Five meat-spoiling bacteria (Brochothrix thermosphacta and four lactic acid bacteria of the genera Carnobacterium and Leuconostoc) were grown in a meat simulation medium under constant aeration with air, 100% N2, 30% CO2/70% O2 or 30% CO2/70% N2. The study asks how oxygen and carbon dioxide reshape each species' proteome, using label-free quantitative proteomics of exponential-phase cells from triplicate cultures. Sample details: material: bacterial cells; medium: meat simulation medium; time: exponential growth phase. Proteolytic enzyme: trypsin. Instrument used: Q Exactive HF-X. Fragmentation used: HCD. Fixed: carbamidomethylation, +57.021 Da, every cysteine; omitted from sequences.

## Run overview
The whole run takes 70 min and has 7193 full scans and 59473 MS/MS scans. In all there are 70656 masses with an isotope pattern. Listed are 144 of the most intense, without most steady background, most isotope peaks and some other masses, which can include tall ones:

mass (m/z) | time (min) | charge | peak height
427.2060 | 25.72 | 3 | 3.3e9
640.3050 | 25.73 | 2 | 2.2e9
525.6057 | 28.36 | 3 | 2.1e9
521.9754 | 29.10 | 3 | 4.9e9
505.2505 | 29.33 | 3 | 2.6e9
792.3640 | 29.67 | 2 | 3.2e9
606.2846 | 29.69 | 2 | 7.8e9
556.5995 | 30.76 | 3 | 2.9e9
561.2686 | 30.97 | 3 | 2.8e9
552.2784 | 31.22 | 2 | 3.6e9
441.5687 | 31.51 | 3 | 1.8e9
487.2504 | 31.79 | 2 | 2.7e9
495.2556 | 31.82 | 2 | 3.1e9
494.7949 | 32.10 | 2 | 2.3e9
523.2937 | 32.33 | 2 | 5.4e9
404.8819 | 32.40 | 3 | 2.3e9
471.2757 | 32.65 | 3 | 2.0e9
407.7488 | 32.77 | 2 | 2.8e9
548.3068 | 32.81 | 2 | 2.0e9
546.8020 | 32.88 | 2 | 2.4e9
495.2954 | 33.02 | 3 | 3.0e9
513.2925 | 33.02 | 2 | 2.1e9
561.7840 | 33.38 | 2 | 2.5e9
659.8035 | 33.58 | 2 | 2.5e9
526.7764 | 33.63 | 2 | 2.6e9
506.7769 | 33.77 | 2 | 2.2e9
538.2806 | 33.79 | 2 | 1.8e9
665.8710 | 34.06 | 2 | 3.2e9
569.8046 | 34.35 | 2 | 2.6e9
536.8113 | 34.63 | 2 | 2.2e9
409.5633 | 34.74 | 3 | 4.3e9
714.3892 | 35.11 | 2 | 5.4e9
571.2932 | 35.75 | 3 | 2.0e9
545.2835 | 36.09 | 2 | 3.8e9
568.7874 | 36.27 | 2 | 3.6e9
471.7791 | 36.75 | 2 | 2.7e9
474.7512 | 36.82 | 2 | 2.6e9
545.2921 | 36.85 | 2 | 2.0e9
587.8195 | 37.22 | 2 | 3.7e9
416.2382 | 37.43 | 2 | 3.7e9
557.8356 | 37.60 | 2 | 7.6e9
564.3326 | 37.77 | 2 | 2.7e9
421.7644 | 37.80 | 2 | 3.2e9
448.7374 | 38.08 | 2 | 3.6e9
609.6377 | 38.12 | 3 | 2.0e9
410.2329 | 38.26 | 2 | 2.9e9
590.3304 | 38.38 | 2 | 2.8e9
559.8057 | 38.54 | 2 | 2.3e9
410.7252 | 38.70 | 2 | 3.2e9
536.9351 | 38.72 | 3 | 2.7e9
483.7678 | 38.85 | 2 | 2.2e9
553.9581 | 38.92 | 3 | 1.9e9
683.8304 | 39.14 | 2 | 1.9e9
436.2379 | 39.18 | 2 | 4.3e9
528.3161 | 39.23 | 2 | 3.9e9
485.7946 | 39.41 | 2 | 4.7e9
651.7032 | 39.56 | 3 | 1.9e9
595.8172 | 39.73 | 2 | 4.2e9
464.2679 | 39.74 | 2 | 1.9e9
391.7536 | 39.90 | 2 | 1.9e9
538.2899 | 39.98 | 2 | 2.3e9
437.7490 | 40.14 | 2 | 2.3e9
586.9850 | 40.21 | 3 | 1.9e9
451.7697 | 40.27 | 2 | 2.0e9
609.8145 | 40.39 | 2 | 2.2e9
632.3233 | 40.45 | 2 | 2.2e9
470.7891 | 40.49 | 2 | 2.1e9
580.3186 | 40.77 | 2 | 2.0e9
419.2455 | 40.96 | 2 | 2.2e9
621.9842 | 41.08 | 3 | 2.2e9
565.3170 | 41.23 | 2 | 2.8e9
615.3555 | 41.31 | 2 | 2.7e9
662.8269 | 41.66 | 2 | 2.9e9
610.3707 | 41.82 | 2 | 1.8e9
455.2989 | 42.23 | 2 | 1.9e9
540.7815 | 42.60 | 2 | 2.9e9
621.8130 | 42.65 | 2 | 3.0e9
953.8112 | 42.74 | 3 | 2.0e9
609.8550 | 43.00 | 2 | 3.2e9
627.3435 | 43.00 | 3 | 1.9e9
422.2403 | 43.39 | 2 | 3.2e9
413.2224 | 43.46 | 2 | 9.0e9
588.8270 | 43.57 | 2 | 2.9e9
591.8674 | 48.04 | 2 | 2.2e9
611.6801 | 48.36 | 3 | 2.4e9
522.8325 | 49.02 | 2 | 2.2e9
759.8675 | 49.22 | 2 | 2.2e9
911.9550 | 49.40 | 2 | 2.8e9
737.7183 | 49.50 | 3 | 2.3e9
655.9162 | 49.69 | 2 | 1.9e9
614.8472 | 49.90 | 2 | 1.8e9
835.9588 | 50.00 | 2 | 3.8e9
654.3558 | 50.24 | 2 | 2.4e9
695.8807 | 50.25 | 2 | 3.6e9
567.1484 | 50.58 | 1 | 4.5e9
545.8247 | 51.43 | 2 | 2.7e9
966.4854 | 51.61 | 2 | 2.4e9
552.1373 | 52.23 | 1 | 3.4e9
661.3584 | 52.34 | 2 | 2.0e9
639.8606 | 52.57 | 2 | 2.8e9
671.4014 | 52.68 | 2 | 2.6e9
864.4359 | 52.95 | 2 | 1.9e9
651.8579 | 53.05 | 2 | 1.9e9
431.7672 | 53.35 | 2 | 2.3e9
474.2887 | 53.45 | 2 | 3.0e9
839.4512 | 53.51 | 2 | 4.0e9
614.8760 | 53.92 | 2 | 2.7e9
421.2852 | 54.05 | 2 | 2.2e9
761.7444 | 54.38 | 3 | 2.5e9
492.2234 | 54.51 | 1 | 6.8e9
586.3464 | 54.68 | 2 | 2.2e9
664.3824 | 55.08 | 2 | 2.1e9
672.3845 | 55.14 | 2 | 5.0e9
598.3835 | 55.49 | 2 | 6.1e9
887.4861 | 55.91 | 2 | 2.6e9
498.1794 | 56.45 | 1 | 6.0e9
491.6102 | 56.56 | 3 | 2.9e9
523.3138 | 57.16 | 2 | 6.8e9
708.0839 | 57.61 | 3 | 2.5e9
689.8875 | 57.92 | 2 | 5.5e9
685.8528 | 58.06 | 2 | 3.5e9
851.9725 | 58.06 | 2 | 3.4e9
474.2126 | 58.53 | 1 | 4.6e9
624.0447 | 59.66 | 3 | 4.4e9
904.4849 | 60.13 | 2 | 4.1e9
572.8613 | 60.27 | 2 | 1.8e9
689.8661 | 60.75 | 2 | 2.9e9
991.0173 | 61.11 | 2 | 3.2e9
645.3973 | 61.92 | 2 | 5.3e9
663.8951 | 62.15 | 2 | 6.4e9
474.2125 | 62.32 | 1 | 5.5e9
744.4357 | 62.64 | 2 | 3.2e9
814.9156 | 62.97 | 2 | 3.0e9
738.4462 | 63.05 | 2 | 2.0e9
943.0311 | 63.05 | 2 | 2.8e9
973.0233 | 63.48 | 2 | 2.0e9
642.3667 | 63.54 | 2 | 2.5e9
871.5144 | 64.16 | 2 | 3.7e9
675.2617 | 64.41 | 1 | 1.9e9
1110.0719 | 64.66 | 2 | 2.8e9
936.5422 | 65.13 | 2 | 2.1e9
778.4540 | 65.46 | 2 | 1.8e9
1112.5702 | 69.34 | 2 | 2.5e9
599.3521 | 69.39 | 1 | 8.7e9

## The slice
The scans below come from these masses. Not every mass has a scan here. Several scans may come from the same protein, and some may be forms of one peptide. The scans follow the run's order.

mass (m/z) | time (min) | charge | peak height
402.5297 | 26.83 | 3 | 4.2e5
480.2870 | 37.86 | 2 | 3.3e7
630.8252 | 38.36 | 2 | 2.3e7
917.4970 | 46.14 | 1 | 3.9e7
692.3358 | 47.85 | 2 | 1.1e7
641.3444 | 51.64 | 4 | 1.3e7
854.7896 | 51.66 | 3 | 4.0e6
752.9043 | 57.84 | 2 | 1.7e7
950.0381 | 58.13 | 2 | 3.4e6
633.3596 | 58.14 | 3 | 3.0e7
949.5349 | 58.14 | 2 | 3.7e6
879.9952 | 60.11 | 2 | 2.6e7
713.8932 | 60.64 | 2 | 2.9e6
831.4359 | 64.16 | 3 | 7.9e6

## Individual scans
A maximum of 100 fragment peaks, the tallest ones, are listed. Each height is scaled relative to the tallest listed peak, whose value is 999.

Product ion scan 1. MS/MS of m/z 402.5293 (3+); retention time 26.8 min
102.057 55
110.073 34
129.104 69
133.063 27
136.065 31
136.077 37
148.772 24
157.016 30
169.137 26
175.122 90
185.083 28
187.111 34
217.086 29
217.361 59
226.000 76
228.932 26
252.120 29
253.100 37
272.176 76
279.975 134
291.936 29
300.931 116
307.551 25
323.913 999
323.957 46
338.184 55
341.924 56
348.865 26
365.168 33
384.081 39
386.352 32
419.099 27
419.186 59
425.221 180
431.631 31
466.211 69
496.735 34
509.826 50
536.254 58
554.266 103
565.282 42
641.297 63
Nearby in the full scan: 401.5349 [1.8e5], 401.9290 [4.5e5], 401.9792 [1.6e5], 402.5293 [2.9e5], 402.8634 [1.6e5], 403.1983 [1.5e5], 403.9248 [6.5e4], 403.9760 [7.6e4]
Call: NVHDVSESYR
Estimated probability: 99%
Close rivals: none
Source protein: Thiol reductant ABC exporter subunit CydD (cydD, A0A2R7ZYA6)
Marked peaks: y1 (175.122), y2 (338.184), y3 (425.221), y4 (554.266), y5 (641.297), y8 2+ (496.735), b4 (466.211), b5 (565.282), y4-H2O (536.254), imm. E (102.057), imm. H (110.073), imm. Y (136.077)

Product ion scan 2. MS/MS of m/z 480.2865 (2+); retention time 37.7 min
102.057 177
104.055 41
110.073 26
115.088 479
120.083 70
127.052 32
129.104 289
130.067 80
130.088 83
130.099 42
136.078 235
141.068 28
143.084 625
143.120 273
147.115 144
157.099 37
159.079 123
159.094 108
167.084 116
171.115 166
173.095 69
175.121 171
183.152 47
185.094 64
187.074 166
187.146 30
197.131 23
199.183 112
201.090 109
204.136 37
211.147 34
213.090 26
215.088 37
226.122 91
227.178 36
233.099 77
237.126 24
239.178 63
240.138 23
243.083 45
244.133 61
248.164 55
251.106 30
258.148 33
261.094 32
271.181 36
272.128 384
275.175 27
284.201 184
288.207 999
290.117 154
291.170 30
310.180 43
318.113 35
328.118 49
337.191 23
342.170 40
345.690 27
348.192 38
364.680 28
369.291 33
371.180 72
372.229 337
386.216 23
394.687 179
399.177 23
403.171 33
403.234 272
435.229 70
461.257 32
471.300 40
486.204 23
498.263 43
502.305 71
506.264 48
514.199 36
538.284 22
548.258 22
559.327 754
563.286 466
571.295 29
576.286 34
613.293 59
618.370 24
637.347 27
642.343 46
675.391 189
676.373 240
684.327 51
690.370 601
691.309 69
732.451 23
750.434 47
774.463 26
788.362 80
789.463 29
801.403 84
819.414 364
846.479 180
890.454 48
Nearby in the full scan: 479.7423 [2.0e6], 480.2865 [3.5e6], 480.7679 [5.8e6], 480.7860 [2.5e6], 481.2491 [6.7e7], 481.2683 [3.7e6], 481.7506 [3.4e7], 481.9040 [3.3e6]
Call: IGLIGASGSGK
Estimated probability: 99%
Close rivals: none
Source protein: Thiol reductant ABC exporter subunit CydD (cydD, A0A2R7ZYA6)
Marked peaks: y1 (147.115), y2 (204.136), y3 (291.170), y4 (348.192), y5 (435.229), y6 (506.264), y7 (563.286), y8 (676.373), y9 (789.463), y10 (846.479), b2 (171.115), b3 (284.201), y1-H2O (129.104), y1-NH3 (130.088), a2 (143.120)
Apparently also in the isolation window: AAEMGVDIR (2+, m/z 481.25): b2 (143.084), y1 (175.121), b3 (272.128), y2 (288.207), b4 (403.171), y3 (403.234), y4 (502.305), y5 (559.327), y6 (690.370), y7 (819.414), y8 (890.454)

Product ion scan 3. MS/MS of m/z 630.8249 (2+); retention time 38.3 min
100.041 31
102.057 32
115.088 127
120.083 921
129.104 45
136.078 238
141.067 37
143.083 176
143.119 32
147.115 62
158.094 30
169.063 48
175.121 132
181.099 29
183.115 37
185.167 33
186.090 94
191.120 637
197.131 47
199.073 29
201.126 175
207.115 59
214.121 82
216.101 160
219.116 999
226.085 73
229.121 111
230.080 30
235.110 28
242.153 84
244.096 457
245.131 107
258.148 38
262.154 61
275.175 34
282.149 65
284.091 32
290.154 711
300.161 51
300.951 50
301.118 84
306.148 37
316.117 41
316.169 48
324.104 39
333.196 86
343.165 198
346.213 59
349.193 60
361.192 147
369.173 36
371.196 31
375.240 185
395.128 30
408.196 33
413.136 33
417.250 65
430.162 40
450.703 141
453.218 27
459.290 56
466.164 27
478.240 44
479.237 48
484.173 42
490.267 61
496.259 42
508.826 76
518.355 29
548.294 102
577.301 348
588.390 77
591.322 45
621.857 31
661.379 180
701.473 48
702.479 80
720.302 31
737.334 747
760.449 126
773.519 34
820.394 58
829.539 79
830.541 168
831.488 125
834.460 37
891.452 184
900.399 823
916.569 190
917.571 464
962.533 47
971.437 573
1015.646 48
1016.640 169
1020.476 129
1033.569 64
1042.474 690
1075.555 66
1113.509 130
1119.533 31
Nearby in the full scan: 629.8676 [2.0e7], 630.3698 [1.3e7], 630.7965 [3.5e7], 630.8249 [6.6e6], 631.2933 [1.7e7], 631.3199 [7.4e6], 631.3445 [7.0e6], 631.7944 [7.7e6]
Call: ANDEAVLMAAQK
Estimated probability: 90%
Close rivals: none
Source protein: Thiol reductant ABC exporter subunit CydD (cydD, A0A2R7ZYA6)
Marked peaks: y1 (147.115), y2 (275.175), y3 (346.213), y4 (417.250), y5 (548.294), y6 (661.379), y7 (760.449), y8 (831.488), y10 (1075.555), b2 (186.090), b3 (301.118), b4 (430.162), y1-H2O (129.104), y2-NH3 (258.148), b2-NH3 (169.063), b3-NH3 (284.091), b4-NH3 (413.136), b5-NH3 (484.173), a2 (158.094), imm. E (102.057)
Apparently also in the isolation window: FAAAYCSDLSR (2+, m/z 630.80): y1 (175.121), b2 (219.116), y2 (262.154), b3 (290.154), b4 (361.192), y3 (375.240), y4 (490.267), y5 (577.301), y6 (737.334), y7 (900.399), y8 (971.437), y9 (1042.474), y10 (1113.509)

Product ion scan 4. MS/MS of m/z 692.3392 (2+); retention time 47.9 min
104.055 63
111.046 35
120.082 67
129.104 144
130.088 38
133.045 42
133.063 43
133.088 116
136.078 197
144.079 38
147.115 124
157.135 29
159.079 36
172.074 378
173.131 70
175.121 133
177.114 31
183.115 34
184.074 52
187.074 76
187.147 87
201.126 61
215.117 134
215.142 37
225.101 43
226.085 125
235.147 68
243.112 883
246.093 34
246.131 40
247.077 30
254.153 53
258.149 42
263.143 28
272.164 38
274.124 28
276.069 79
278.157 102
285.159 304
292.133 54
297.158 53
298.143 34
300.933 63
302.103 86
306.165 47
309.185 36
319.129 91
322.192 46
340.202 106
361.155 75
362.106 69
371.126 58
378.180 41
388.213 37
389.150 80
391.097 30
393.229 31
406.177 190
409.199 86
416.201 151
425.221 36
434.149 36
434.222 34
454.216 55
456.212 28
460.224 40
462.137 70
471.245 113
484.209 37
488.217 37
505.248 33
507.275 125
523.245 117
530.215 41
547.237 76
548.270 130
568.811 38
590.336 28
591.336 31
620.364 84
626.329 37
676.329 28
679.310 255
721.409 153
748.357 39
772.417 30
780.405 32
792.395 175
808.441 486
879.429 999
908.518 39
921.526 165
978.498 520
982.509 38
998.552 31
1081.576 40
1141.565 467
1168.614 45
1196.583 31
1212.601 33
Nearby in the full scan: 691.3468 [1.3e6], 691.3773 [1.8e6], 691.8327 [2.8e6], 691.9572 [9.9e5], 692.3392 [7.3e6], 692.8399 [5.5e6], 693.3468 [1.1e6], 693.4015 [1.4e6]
Call: NGAYVSLMNQMR
Estimated probability: 99%
Close rivals: none
Source protein: Thiol reductant ABC exporter subunit CydD (cydD, A0A2R7ZYA6)
Marked peaks: y1 (175.121), y2 (306.165), y3 (434.222), y4 (548.270), y5 (679.310), y6 (792.395), y7 (879.429), y8 (978.498), y9 (1141.565), y10 (1212.601), b2 (172.074), b3 (243.112), b4 (406.177), b5 (505.248), b3-H2O (225.101), b3-NH3 (226.085), b4-NH3 (389.150), b5-NH3 (488.217), a2 (144.079), a3 (215.117), a4 (378.180), internal SL-CO (173.131), internal SL-H2O (183.115), internal SL (201.126), internal YV-CO (235.147), internal MN (246.093), internal YV (263.143), internal GAY (292.133), imm. M (104.055), imm. Y (136.078)
Apparently also in the isolation window: ADDCLSTINAFR (2+, m/z 691.83): b2 (187.074), b3 (302.103), y2 (322.192), y3 (393.229), b4 (462.137), y4 (507.275), y5 (620.364), y6 (721.409), y7 (808.441), y8 (921.526), y10 (1196.583)

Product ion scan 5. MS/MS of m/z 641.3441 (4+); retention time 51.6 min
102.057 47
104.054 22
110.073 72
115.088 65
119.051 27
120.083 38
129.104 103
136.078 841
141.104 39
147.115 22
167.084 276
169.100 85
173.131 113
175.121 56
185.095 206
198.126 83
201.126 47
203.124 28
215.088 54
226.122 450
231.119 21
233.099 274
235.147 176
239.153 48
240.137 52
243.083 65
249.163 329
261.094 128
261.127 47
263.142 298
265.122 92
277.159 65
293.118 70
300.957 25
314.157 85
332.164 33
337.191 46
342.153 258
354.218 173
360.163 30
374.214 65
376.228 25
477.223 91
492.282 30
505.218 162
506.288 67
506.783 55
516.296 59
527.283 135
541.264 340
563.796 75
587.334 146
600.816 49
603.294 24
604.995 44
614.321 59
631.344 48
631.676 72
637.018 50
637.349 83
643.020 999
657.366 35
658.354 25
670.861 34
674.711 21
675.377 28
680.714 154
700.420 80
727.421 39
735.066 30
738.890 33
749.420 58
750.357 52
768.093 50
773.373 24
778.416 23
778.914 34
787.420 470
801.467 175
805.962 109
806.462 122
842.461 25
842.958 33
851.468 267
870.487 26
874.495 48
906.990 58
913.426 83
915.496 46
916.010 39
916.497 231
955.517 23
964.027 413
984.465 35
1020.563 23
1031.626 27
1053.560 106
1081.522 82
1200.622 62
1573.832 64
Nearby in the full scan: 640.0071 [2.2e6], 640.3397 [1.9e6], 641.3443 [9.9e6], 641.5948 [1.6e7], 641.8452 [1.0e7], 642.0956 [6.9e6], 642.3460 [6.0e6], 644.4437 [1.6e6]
Call: EMVYIPQKPYLFHDTLANNIR
Estimated probability: 99%
Close rivals: none
Source protein: Thiol reductant ABC exporter subunit CydD (cydD, A0A2R7ZYA6)
Marked peaks: y1 (175.121), y4 (516.296), y5 (587.334), y6 (700.420), y7 (801.467), y8 (916.497), y9 (1053.560), y9 2+ (527.283), y10 (1200.622), y10 2+ (600.816), y11 2+ (657.366), y12 2+ (738.890), y13 (1573.832), y13 2+ (787.420), y14 2+ (851.468), y15 2+ (915.496), y16 2+ (964.027), y16 3+ (643.020), y17 2+ (1020.563), y17 3+ (680.714), y18 3+ (735.066), y19 3+ (768.093), b2 (261.094), b3 (360.163), y13-H2O 2+ (778.416), y13-NH3 2+ (778.914), y14-H2O 2+ (842.461), y14-NH3 2+ (842.958), y15-NH3 2+ (906.990), y16-NH3 2+ (955.517), b2-H2O (243.083), b3-H2O (342.153), b4-H2O (505.218), a1 (102.057), a2 (233.099), internal PQ-CO (198.126), internal MV-CO (203.124), internal PQ (226.122), internal MV (231.119), internal VY-CO (235.147), internal YI-CO (249.163), internal PY (261.127), internal VY (263.142), internal YI (277.159), internal PQK (354.218), internal YIP (374.214), internal VYI (376.228), internal PQKPYL (727.421), internal PYLFHD (773.373), imm. M (104.054), imm. H (110.073), imm. F (120.083), imm. Y (136.078)

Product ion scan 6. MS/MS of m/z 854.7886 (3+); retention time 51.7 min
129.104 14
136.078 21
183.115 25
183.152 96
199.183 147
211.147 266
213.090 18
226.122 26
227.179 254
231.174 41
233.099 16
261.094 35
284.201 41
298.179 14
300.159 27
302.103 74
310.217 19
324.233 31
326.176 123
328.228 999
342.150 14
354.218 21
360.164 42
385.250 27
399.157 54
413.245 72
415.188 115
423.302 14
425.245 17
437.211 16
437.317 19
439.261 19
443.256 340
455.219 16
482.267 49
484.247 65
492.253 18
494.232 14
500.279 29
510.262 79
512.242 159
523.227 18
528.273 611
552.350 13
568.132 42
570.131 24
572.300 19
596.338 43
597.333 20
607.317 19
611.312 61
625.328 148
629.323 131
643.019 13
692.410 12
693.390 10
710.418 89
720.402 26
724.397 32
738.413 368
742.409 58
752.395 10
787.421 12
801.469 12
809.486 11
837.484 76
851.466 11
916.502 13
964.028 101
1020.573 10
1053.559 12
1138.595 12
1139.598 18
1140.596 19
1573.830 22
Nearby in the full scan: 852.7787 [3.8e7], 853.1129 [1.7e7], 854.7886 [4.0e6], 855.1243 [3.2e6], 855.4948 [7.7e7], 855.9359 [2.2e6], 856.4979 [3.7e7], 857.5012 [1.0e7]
The same neutral mass as scan 5, at another charge and at about the same time. The peaks in common include that scan's y7, y8, y9, y13, y13 2+, y14 2+, y16 2+ and y17 2+.
Call: EMVYIPQKPYLFHDTLANNIR
Estimated probability: 90%
Close rivals: none
Source protein: Thiol reductant ABC exporter subunit CydD (cydD, A0A2R7ZYA6)
Marked peaks: y7 (801.469), y8 (916.502), y9 (1053.559), y13 (1573.830), y13 2+ (787.421), y14 2+ (851.466), y16 2+ (964.028), y17 2+ (1020.573), b2 (261.094), b3 (360.164), b4 (523.227), b10 2+ (625.328), b3-H2O (342.150), a2 (233.099), imm. Y (136.078)

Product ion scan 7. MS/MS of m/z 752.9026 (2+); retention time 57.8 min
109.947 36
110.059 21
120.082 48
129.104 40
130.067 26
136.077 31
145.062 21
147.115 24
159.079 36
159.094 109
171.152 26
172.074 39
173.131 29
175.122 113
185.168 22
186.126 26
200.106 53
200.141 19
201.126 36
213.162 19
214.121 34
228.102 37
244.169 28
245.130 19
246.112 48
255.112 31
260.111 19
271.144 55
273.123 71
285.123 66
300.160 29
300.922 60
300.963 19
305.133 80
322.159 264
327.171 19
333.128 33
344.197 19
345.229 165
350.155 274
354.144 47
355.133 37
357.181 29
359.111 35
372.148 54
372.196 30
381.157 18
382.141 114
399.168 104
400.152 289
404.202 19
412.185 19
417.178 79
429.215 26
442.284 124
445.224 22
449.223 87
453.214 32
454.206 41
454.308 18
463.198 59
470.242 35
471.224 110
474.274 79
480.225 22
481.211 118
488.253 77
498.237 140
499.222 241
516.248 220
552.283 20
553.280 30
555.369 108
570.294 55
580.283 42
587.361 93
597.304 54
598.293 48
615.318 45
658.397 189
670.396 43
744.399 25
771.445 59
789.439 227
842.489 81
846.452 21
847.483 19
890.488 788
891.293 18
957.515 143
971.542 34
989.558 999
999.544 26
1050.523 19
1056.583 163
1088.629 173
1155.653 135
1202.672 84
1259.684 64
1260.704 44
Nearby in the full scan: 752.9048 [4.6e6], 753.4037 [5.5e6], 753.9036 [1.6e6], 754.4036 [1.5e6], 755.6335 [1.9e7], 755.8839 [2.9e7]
Call: SGTGNVVTMALEGIR
Estimated probability: 99%
Close rivals: none
Source protein: Thiol reductant ABC exporter subunit CydD (cydD, A0A2R7ZYA6)
Marked peaks: y1 (175.122), y3 (345.229), y4 (474.274), y5 (587.361), y6 (658.397), y7 (789.439), y8 (890.488), y9 (989.558), y10 (1088.629), y11 (1202.672), y12 (1259.684), b2 (145.062), b3 (246.112), b5 (417.178), b6 (516.248), b7 (615.318), y9-H2O (971.542), b3-H2O (228.102), b4-H2O (285.123), b5-H2O (399.168), b5-NH3 (400.152), b6-H2O (498.237), b6-NH3 (499.222), b7-H2O (597.304), b7-NH3 (598.293), a6 (488.253), internal GT (159.079), internal GN (172.074), internal VT-CO (173.131), internal NV-CO (186.126), internal VT (201.126), internal NV (214.121), internal TGN-H2O (255.112), internal GNV (271.144), internal TGN (273.123), internal LEG (300.160), internal TGNV (372.196)

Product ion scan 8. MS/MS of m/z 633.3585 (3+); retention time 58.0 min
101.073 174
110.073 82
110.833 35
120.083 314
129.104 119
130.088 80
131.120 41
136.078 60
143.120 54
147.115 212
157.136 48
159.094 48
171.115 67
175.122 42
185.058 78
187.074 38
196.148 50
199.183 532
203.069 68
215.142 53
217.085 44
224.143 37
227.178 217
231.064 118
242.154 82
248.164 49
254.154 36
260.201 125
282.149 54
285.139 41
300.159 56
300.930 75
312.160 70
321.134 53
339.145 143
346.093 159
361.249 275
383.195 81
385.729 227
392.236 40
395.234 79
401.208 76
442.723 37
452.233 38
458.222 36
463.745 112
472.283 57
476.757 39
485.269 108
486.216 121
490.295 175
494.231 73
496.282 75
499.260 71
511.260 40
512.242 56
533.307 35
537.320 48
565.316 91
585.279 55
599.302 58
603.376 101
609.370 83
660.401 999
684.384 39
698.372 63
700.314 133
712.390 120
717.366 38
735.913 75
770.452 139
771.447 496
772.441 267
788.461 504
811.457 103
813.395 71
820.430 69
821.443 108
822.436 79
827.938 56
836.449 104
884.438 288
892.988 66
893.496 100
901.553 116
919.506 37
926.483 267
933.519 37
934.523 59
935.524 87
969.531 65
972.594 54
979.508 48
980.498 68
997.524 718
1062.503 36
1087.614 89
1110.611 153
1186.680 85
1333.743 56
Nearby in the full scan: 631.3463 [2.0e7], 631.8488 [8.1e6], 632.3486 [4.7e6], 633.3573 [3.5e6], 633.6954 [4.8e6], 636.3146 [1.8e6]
Call: ILSNHFVDALQGLETLK
Estimated probability: 99%
Close rivals: none
Source protein: Thiol reductant ABC exporter subunit CydD (cydD, A0A2R7ZYA6)
Marked peaks: y1 (147.115), y2 (260.201), y3 (361.249), y4 (490.295), y5 (603.376), y6 (660.401), y7 (788.461), y8 (901.553), y9 (972.594), y10 (1087.614), y11 (1186.680), y12 (1333.743), y13 2+ (735.913), y15 2+ (836.449), y16 2+ (892.988), b2 (227.178), b5 (565.316), b6 (712.390), b7 (811.457), b8 (926.483), b8 2+ (463.745), b9 (997.524), b9 2+ (499.260), b10 (1110.611), y1-H2O (129.104), y1-NH3 (130.088), y4-H2O (472.283), y7-H2O (770.452), y7-H2O 2+ (385.729), y15-NH3 2+ (827.938), b9-H2O (979.508), b9-NH3 (980.498), a2 (199.183), a5 (537.320), a9 (969.531), internal GL-CO (143.120), internal GL (171.115), internal DA (187.074), internal TL (215.142), internal LQ (242.154), internal HF (285.139), internal DAL (300.159), internal SNH-H2O (321.134), internal SNH (339.145), internal GLET (401.208), internal LSNH (452.233), internal SNHF (486.216), imm. Q (101.073), imm. H (110.073), imm. F (120.083), y16 2+ isotope (893.496)

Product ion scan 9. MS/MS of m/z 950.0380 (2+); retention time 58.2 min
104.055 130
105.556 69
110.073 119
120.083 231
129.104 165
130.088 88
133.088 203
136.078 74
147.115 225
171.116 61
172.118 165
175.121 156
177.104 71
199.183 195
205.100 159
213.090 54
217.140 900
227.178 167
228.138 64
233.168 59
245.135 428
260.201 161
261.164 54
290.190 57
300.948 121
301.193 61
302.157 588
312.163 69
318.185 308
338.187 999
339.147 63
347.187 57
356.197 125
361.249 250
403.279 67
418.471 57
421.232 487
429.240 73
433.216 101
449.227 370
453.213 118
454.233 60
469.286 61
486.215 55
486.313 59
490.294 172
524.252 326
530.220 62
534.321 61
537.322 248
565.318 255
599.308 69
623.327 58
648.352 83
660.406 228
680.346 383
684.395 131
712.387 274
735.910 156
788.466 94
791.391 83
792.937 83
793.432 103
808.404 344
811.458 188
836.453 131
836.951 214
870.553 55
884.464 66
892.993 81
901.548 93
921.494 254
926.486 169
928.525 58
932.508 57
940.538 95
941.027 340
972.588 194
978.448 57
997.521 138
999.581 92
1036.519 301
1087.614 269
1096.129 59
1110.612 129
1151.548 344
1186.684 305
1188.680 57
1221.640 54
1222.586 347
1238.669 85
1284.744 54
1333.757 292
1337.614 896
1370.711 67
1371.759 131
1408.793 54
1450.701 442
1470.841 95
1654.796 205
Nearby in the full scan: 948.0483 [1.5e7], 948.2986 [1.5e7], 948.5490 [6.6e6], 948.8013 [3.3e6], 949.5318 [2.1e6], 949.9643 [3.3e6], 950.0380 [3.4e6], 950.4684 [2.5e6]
Call: ILSNHFVDALQGLETLK at M+1
Estimated probability: 99%
Close rivals: none
Source protein: Thiol reductant ABC exporter subunit CydD (cydD, A0A2R7ZYA6)
Marked peaks: y1 (147.115), y2 (260.201), y3 (361.249), y4 (490.294), y6 (660.406), y7 (788.466), y8 (901.548), y9 (972.588), y10 (1087.614), y11 (1186.684), y12 (1333.757), y13 2+ (735.910), y14 2+ (792.937), y15 2+ (836.453), y16 2+ (892.993), b2 (227.178), b5 (565.318), b6 (712.387), b7 (811.458), b8 (926.486), b9 (997.521), b10 (1110.612), b11 (1238.669), b12 2+ (648.352), y1-H2O (129.104), y1-NH3 (130.088), b11-NH3 (1221.640), a2 (199.183), a5 (537.322), a6 (684.395), precursor-H2O 2+ (940.538), precursor-NH3 2+ (941.027), internal SNH (339.147), internal FVDA (433.216), internal SNHF (486.215), imm. H (110.073), imm. F (120.083), y14 2+ isotope (793.432), y15 2+ isotope (836.951)

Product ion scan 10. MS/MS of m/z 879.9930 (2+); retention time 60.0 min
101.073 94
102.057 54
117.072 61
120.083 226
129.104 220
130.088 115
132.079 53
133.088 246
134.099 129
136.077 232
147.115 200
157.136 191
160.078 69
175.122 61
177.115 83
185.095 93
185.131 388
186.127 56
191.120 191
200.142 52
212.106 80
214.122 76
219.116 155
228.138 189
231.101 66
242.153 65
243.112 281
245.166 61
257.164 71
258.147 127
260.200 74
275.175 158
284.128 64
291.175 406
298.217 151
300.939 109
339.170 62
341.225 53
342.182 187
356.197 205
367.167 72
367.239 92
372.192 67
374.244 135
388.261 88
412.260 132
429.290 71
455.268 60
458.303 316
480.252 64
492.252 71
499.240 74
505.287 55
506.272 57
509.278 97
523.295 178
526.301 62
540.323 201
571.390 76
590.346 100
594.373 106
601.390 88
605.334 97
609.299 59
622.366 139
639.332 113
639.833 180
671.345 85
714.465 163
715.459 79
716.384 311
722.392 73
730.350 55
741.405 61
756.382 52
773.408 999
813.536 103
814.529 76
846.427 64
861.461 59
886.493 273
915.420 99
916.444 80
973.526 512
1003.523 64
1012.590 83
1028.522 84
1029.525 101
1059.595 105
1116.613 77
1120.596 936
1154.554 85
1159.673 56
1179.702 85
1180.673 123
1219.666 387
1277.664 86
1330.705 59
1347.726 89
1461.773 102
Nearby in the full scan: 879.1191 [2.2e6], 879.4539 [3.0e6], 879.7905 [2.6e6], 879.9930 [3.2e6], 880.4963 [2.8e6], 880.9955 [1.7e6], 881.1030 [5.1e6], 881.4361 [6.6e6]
Call: ALLNQVFSLGPNMVQK
Estimated probability: 99%
Close rivals: none
Source protein: Thiol reductant ABC exporter subunit CydD (cydD, A0A2R7ZYA6)
Marked peaks: y1 (147.115), y2 (275.175), y3 (374.244), y4 (505.287), y6 (716.384), y7 (773.408), y8 (886.493), y9 (973.526), y10 (1120.596), y11 (1219.666), y12 (1347.726), y13 (1461.773), b2 (185.131), b3 (298.217), b4 (412.260), b5 (540.323), y1-H2O (129.104), y1-NH3 (130.088), y2-H2O (257.164), y2-NH3 (258.147), y7-NH3 (756.382), y12-NH3 (1330.705), b5-NH3 (523.295), b6-NH3 (622.366), a2 (157.136), internal LN-CO (200.142), internal PN (212.106), internal LN (228.138), internal NQ (243.112), internal LLN (341.225), internal NQV (342.182), internal LNQ (356.197), internal LNQV (455.268), imm. Q (101.073), imm. F (120.083)

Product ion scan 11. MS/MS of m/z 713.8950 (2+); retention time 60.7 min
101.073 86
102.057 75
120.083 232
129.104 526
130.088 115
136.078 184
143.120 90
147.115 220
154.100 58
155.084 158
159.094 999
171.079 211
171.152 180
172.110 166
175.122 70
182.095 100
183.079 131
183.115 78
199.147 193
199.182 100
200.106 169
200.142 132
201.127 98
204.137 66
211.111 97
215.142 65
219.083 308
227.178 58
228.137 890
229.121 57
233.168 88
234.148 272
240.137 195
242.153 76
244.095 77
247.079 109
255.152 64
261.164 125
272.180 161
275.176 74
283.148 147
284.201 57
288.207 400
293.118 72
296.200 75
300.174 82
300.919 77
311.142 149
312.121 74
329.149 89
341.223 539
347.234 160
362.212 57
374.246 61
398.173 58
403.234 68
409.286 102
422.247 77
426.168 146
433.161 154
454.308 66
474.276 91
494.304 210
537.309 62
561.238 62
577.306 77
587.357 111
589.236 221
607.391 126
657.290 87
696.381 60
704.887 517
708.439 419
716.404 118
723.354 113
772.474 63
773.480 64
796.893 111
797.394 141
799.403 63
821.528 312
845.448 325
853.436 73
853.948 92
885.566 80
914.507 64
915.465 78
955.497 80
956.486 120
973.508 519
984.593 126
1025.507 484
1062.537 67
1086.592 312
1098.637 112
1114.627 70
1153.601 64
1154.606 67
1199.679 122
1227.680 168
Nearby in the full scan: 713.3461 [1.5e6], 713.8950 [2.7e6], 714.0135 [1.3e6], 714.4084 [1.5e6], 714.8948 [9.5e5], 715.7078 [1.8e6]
Call: QAENYITLFLSK
Estimated probability: 99%
Close rivals: none
Source protein: Thiol reductant ABC exporter subunit CydD (cydD, A0A2R7ZYA6)
Marked peaks: y1 (147.115), y2 (234.148), y3 (347.234), y4 (494.304), y5 (607.391), y6 (708.439), y7 (821.528), y8 (984.593), y9 (1098.637), y10 (1227.680), b2 (200.106), b3 (329.149), y1-H2O (129.104), y1-NH3 (130.088), b2-H2O (182.095), b2-NH3 (183.079), b3-H2O (311.142), b3-NH3 (312.121), b4-NH3 (426.168), b5-NH3 (589.236), b8-H2O (915.465), b9-H2O (1062.537), a1 (101.073), a2 (172.110), precursor-H2O 2+ (704.887), internal TLF (362.212), imm. E (102.057), imm. F (120.083), imm. Y (136.078)
Apparently also in the isolation window: LNLLQEELADLR (2+, m/z 713.91): y1 (175.122), b2 (228.137), y2 (288.207), b3 (341.223), y3 (403.234), b4 (454.308), y4 (474.276), y5 (587.357), y6 (716.404), y7 (845.448), y8 (973.508), y9 (1086.592), y10 (1199.679)

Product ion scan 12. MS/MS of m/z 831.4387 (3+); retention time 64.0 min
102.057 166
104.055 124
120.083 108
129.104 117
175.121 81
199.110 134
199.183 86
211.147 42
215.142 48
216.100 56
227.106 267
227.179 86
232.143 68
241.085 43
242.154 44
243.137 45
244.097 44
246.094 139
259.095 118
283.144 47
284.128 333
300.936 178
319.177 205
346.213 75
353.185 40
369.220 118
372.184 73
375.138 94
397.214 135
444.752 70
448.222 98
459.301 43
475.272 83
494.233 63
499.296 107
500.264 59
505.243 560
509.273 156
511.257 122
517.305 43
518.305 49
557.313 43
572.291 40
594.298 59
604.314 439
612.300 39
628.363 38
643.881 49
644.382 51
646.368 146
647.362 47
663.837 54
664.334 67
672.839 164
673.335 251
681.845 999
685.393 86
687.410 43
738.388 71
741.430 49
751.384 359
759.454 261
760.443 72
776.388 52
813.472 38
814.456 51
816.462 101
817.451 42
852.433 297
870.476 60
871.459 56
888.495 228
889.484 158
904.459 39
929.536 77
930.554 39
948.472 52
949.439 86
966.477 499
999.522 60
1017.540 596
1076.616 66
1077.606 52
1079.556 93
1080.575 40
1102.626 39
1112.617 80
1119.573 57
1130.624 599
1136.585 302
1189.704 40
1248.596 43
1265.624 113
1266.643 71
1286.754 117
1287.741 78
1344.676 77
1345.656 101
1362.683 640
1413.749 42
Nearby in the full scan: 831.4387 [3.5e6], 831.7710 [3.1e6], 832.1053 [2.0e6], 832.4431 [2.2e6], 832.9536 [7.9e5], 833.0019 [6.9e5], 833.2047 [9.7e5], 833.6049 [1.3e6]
Call: AGLKEFIEELPEGLNTFVGESGR
Estimated probability: 99%
Close rivals: none
Source protein: Thiol reductant ABC exporter subunit CydD (cydD, A0A2R7ZYA6)
Marked peaks: y1 (175.121), y2 (232.143), y3 (319.177), y4 (448.222), y5 (505.243), y6 (604.314), y7 (751.384), y8 (852.433), y9 (966.477), y10 (1079.556), y11 (1136.585), y12 (1265.624), y13 (1362.683), y13 2+ (681.845), y14 2+ (738.388), b3 (242.154), b5 (499.296), b6 (646.368), b7 (759.454), b8 (888.495), b8 2+ (444.752), b9 (1017.540), b9 2+ (509.273), b10 (1130.624), b13 (1413.749), b16 2+ (871.459), y4-NH3 2+ (216.100), y9-H2O (948.472), y12-NH3 (1248.596), y13-H2O (1344.676), y13-NH3 (1345.656), y13-H2O 2+ (672.839), y13-NH3 2+ (673.335), b8-H2O (870.476), b9-H2O (999.522), b9-H2O 2+ (500.264), b10-H2O (1112.617), a10 (1102.626), internal PE-CO (199.110), internal LP (211.147), internal IE-CO (215.142), internal PE (227.106), internal EE-H2O (241.085), internal IE (243.137), internal EE (259.095), internal PEG (284.128), internal IEE (372.184), internal LPEG (397.214), internal PEGLN (511.257), internal LKEF (518.305), imm. E (102.057), imm. F (120.083)

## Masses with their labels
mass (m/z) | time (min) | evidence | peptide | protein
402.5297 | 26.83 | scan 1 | NVHDVSESYR | cydD
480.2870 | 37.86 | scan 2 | IGLIGASGSGK | cydD
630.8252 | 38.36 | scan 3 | ANDEAVLMAAQK | cydD
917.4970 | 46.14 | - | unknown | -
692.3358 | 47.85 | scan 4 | NGAYVSLMNQMR | cydD
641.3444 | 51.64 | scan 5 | EMVYIPQKPYLFHDTLANNIR | cydD
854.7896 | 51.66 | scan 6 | EMVYIPQKPYLFHDTLANNIR | cydD
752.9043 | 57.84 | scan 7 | SGTGNVVTMALEGIR | cydD
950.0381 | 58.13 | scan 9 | ILSNHFVDALQGLETLK at M+1 | cydD
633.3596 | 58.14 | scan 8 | ILSNHFVDALQGLETLK | cydD
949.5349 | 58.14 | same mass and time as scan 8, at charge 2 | ILSNHFVDALQGLETLK | cydD
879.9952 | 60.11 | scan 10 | ALLNQVFSLGPNMVQK | cydD
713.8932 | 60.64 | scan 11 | QAENYITLFLSK | cydD
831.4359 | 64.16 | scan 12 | AGLKEFIEELPEGLNTFVGESGR | cydD

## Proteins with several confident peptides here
- Scans 1, 2, 3, 4, 5, 6, 7, 8, 9, 10, 11 and 12: 10 peptides of Thiol reductant ABC exporter subunit CydD (cydD, A0A2R7ZYA6). These scans cover residues 92-134, 191-207, 218-227, 365-375, 412-432, 438-472 and 563-574 of its 580 residues.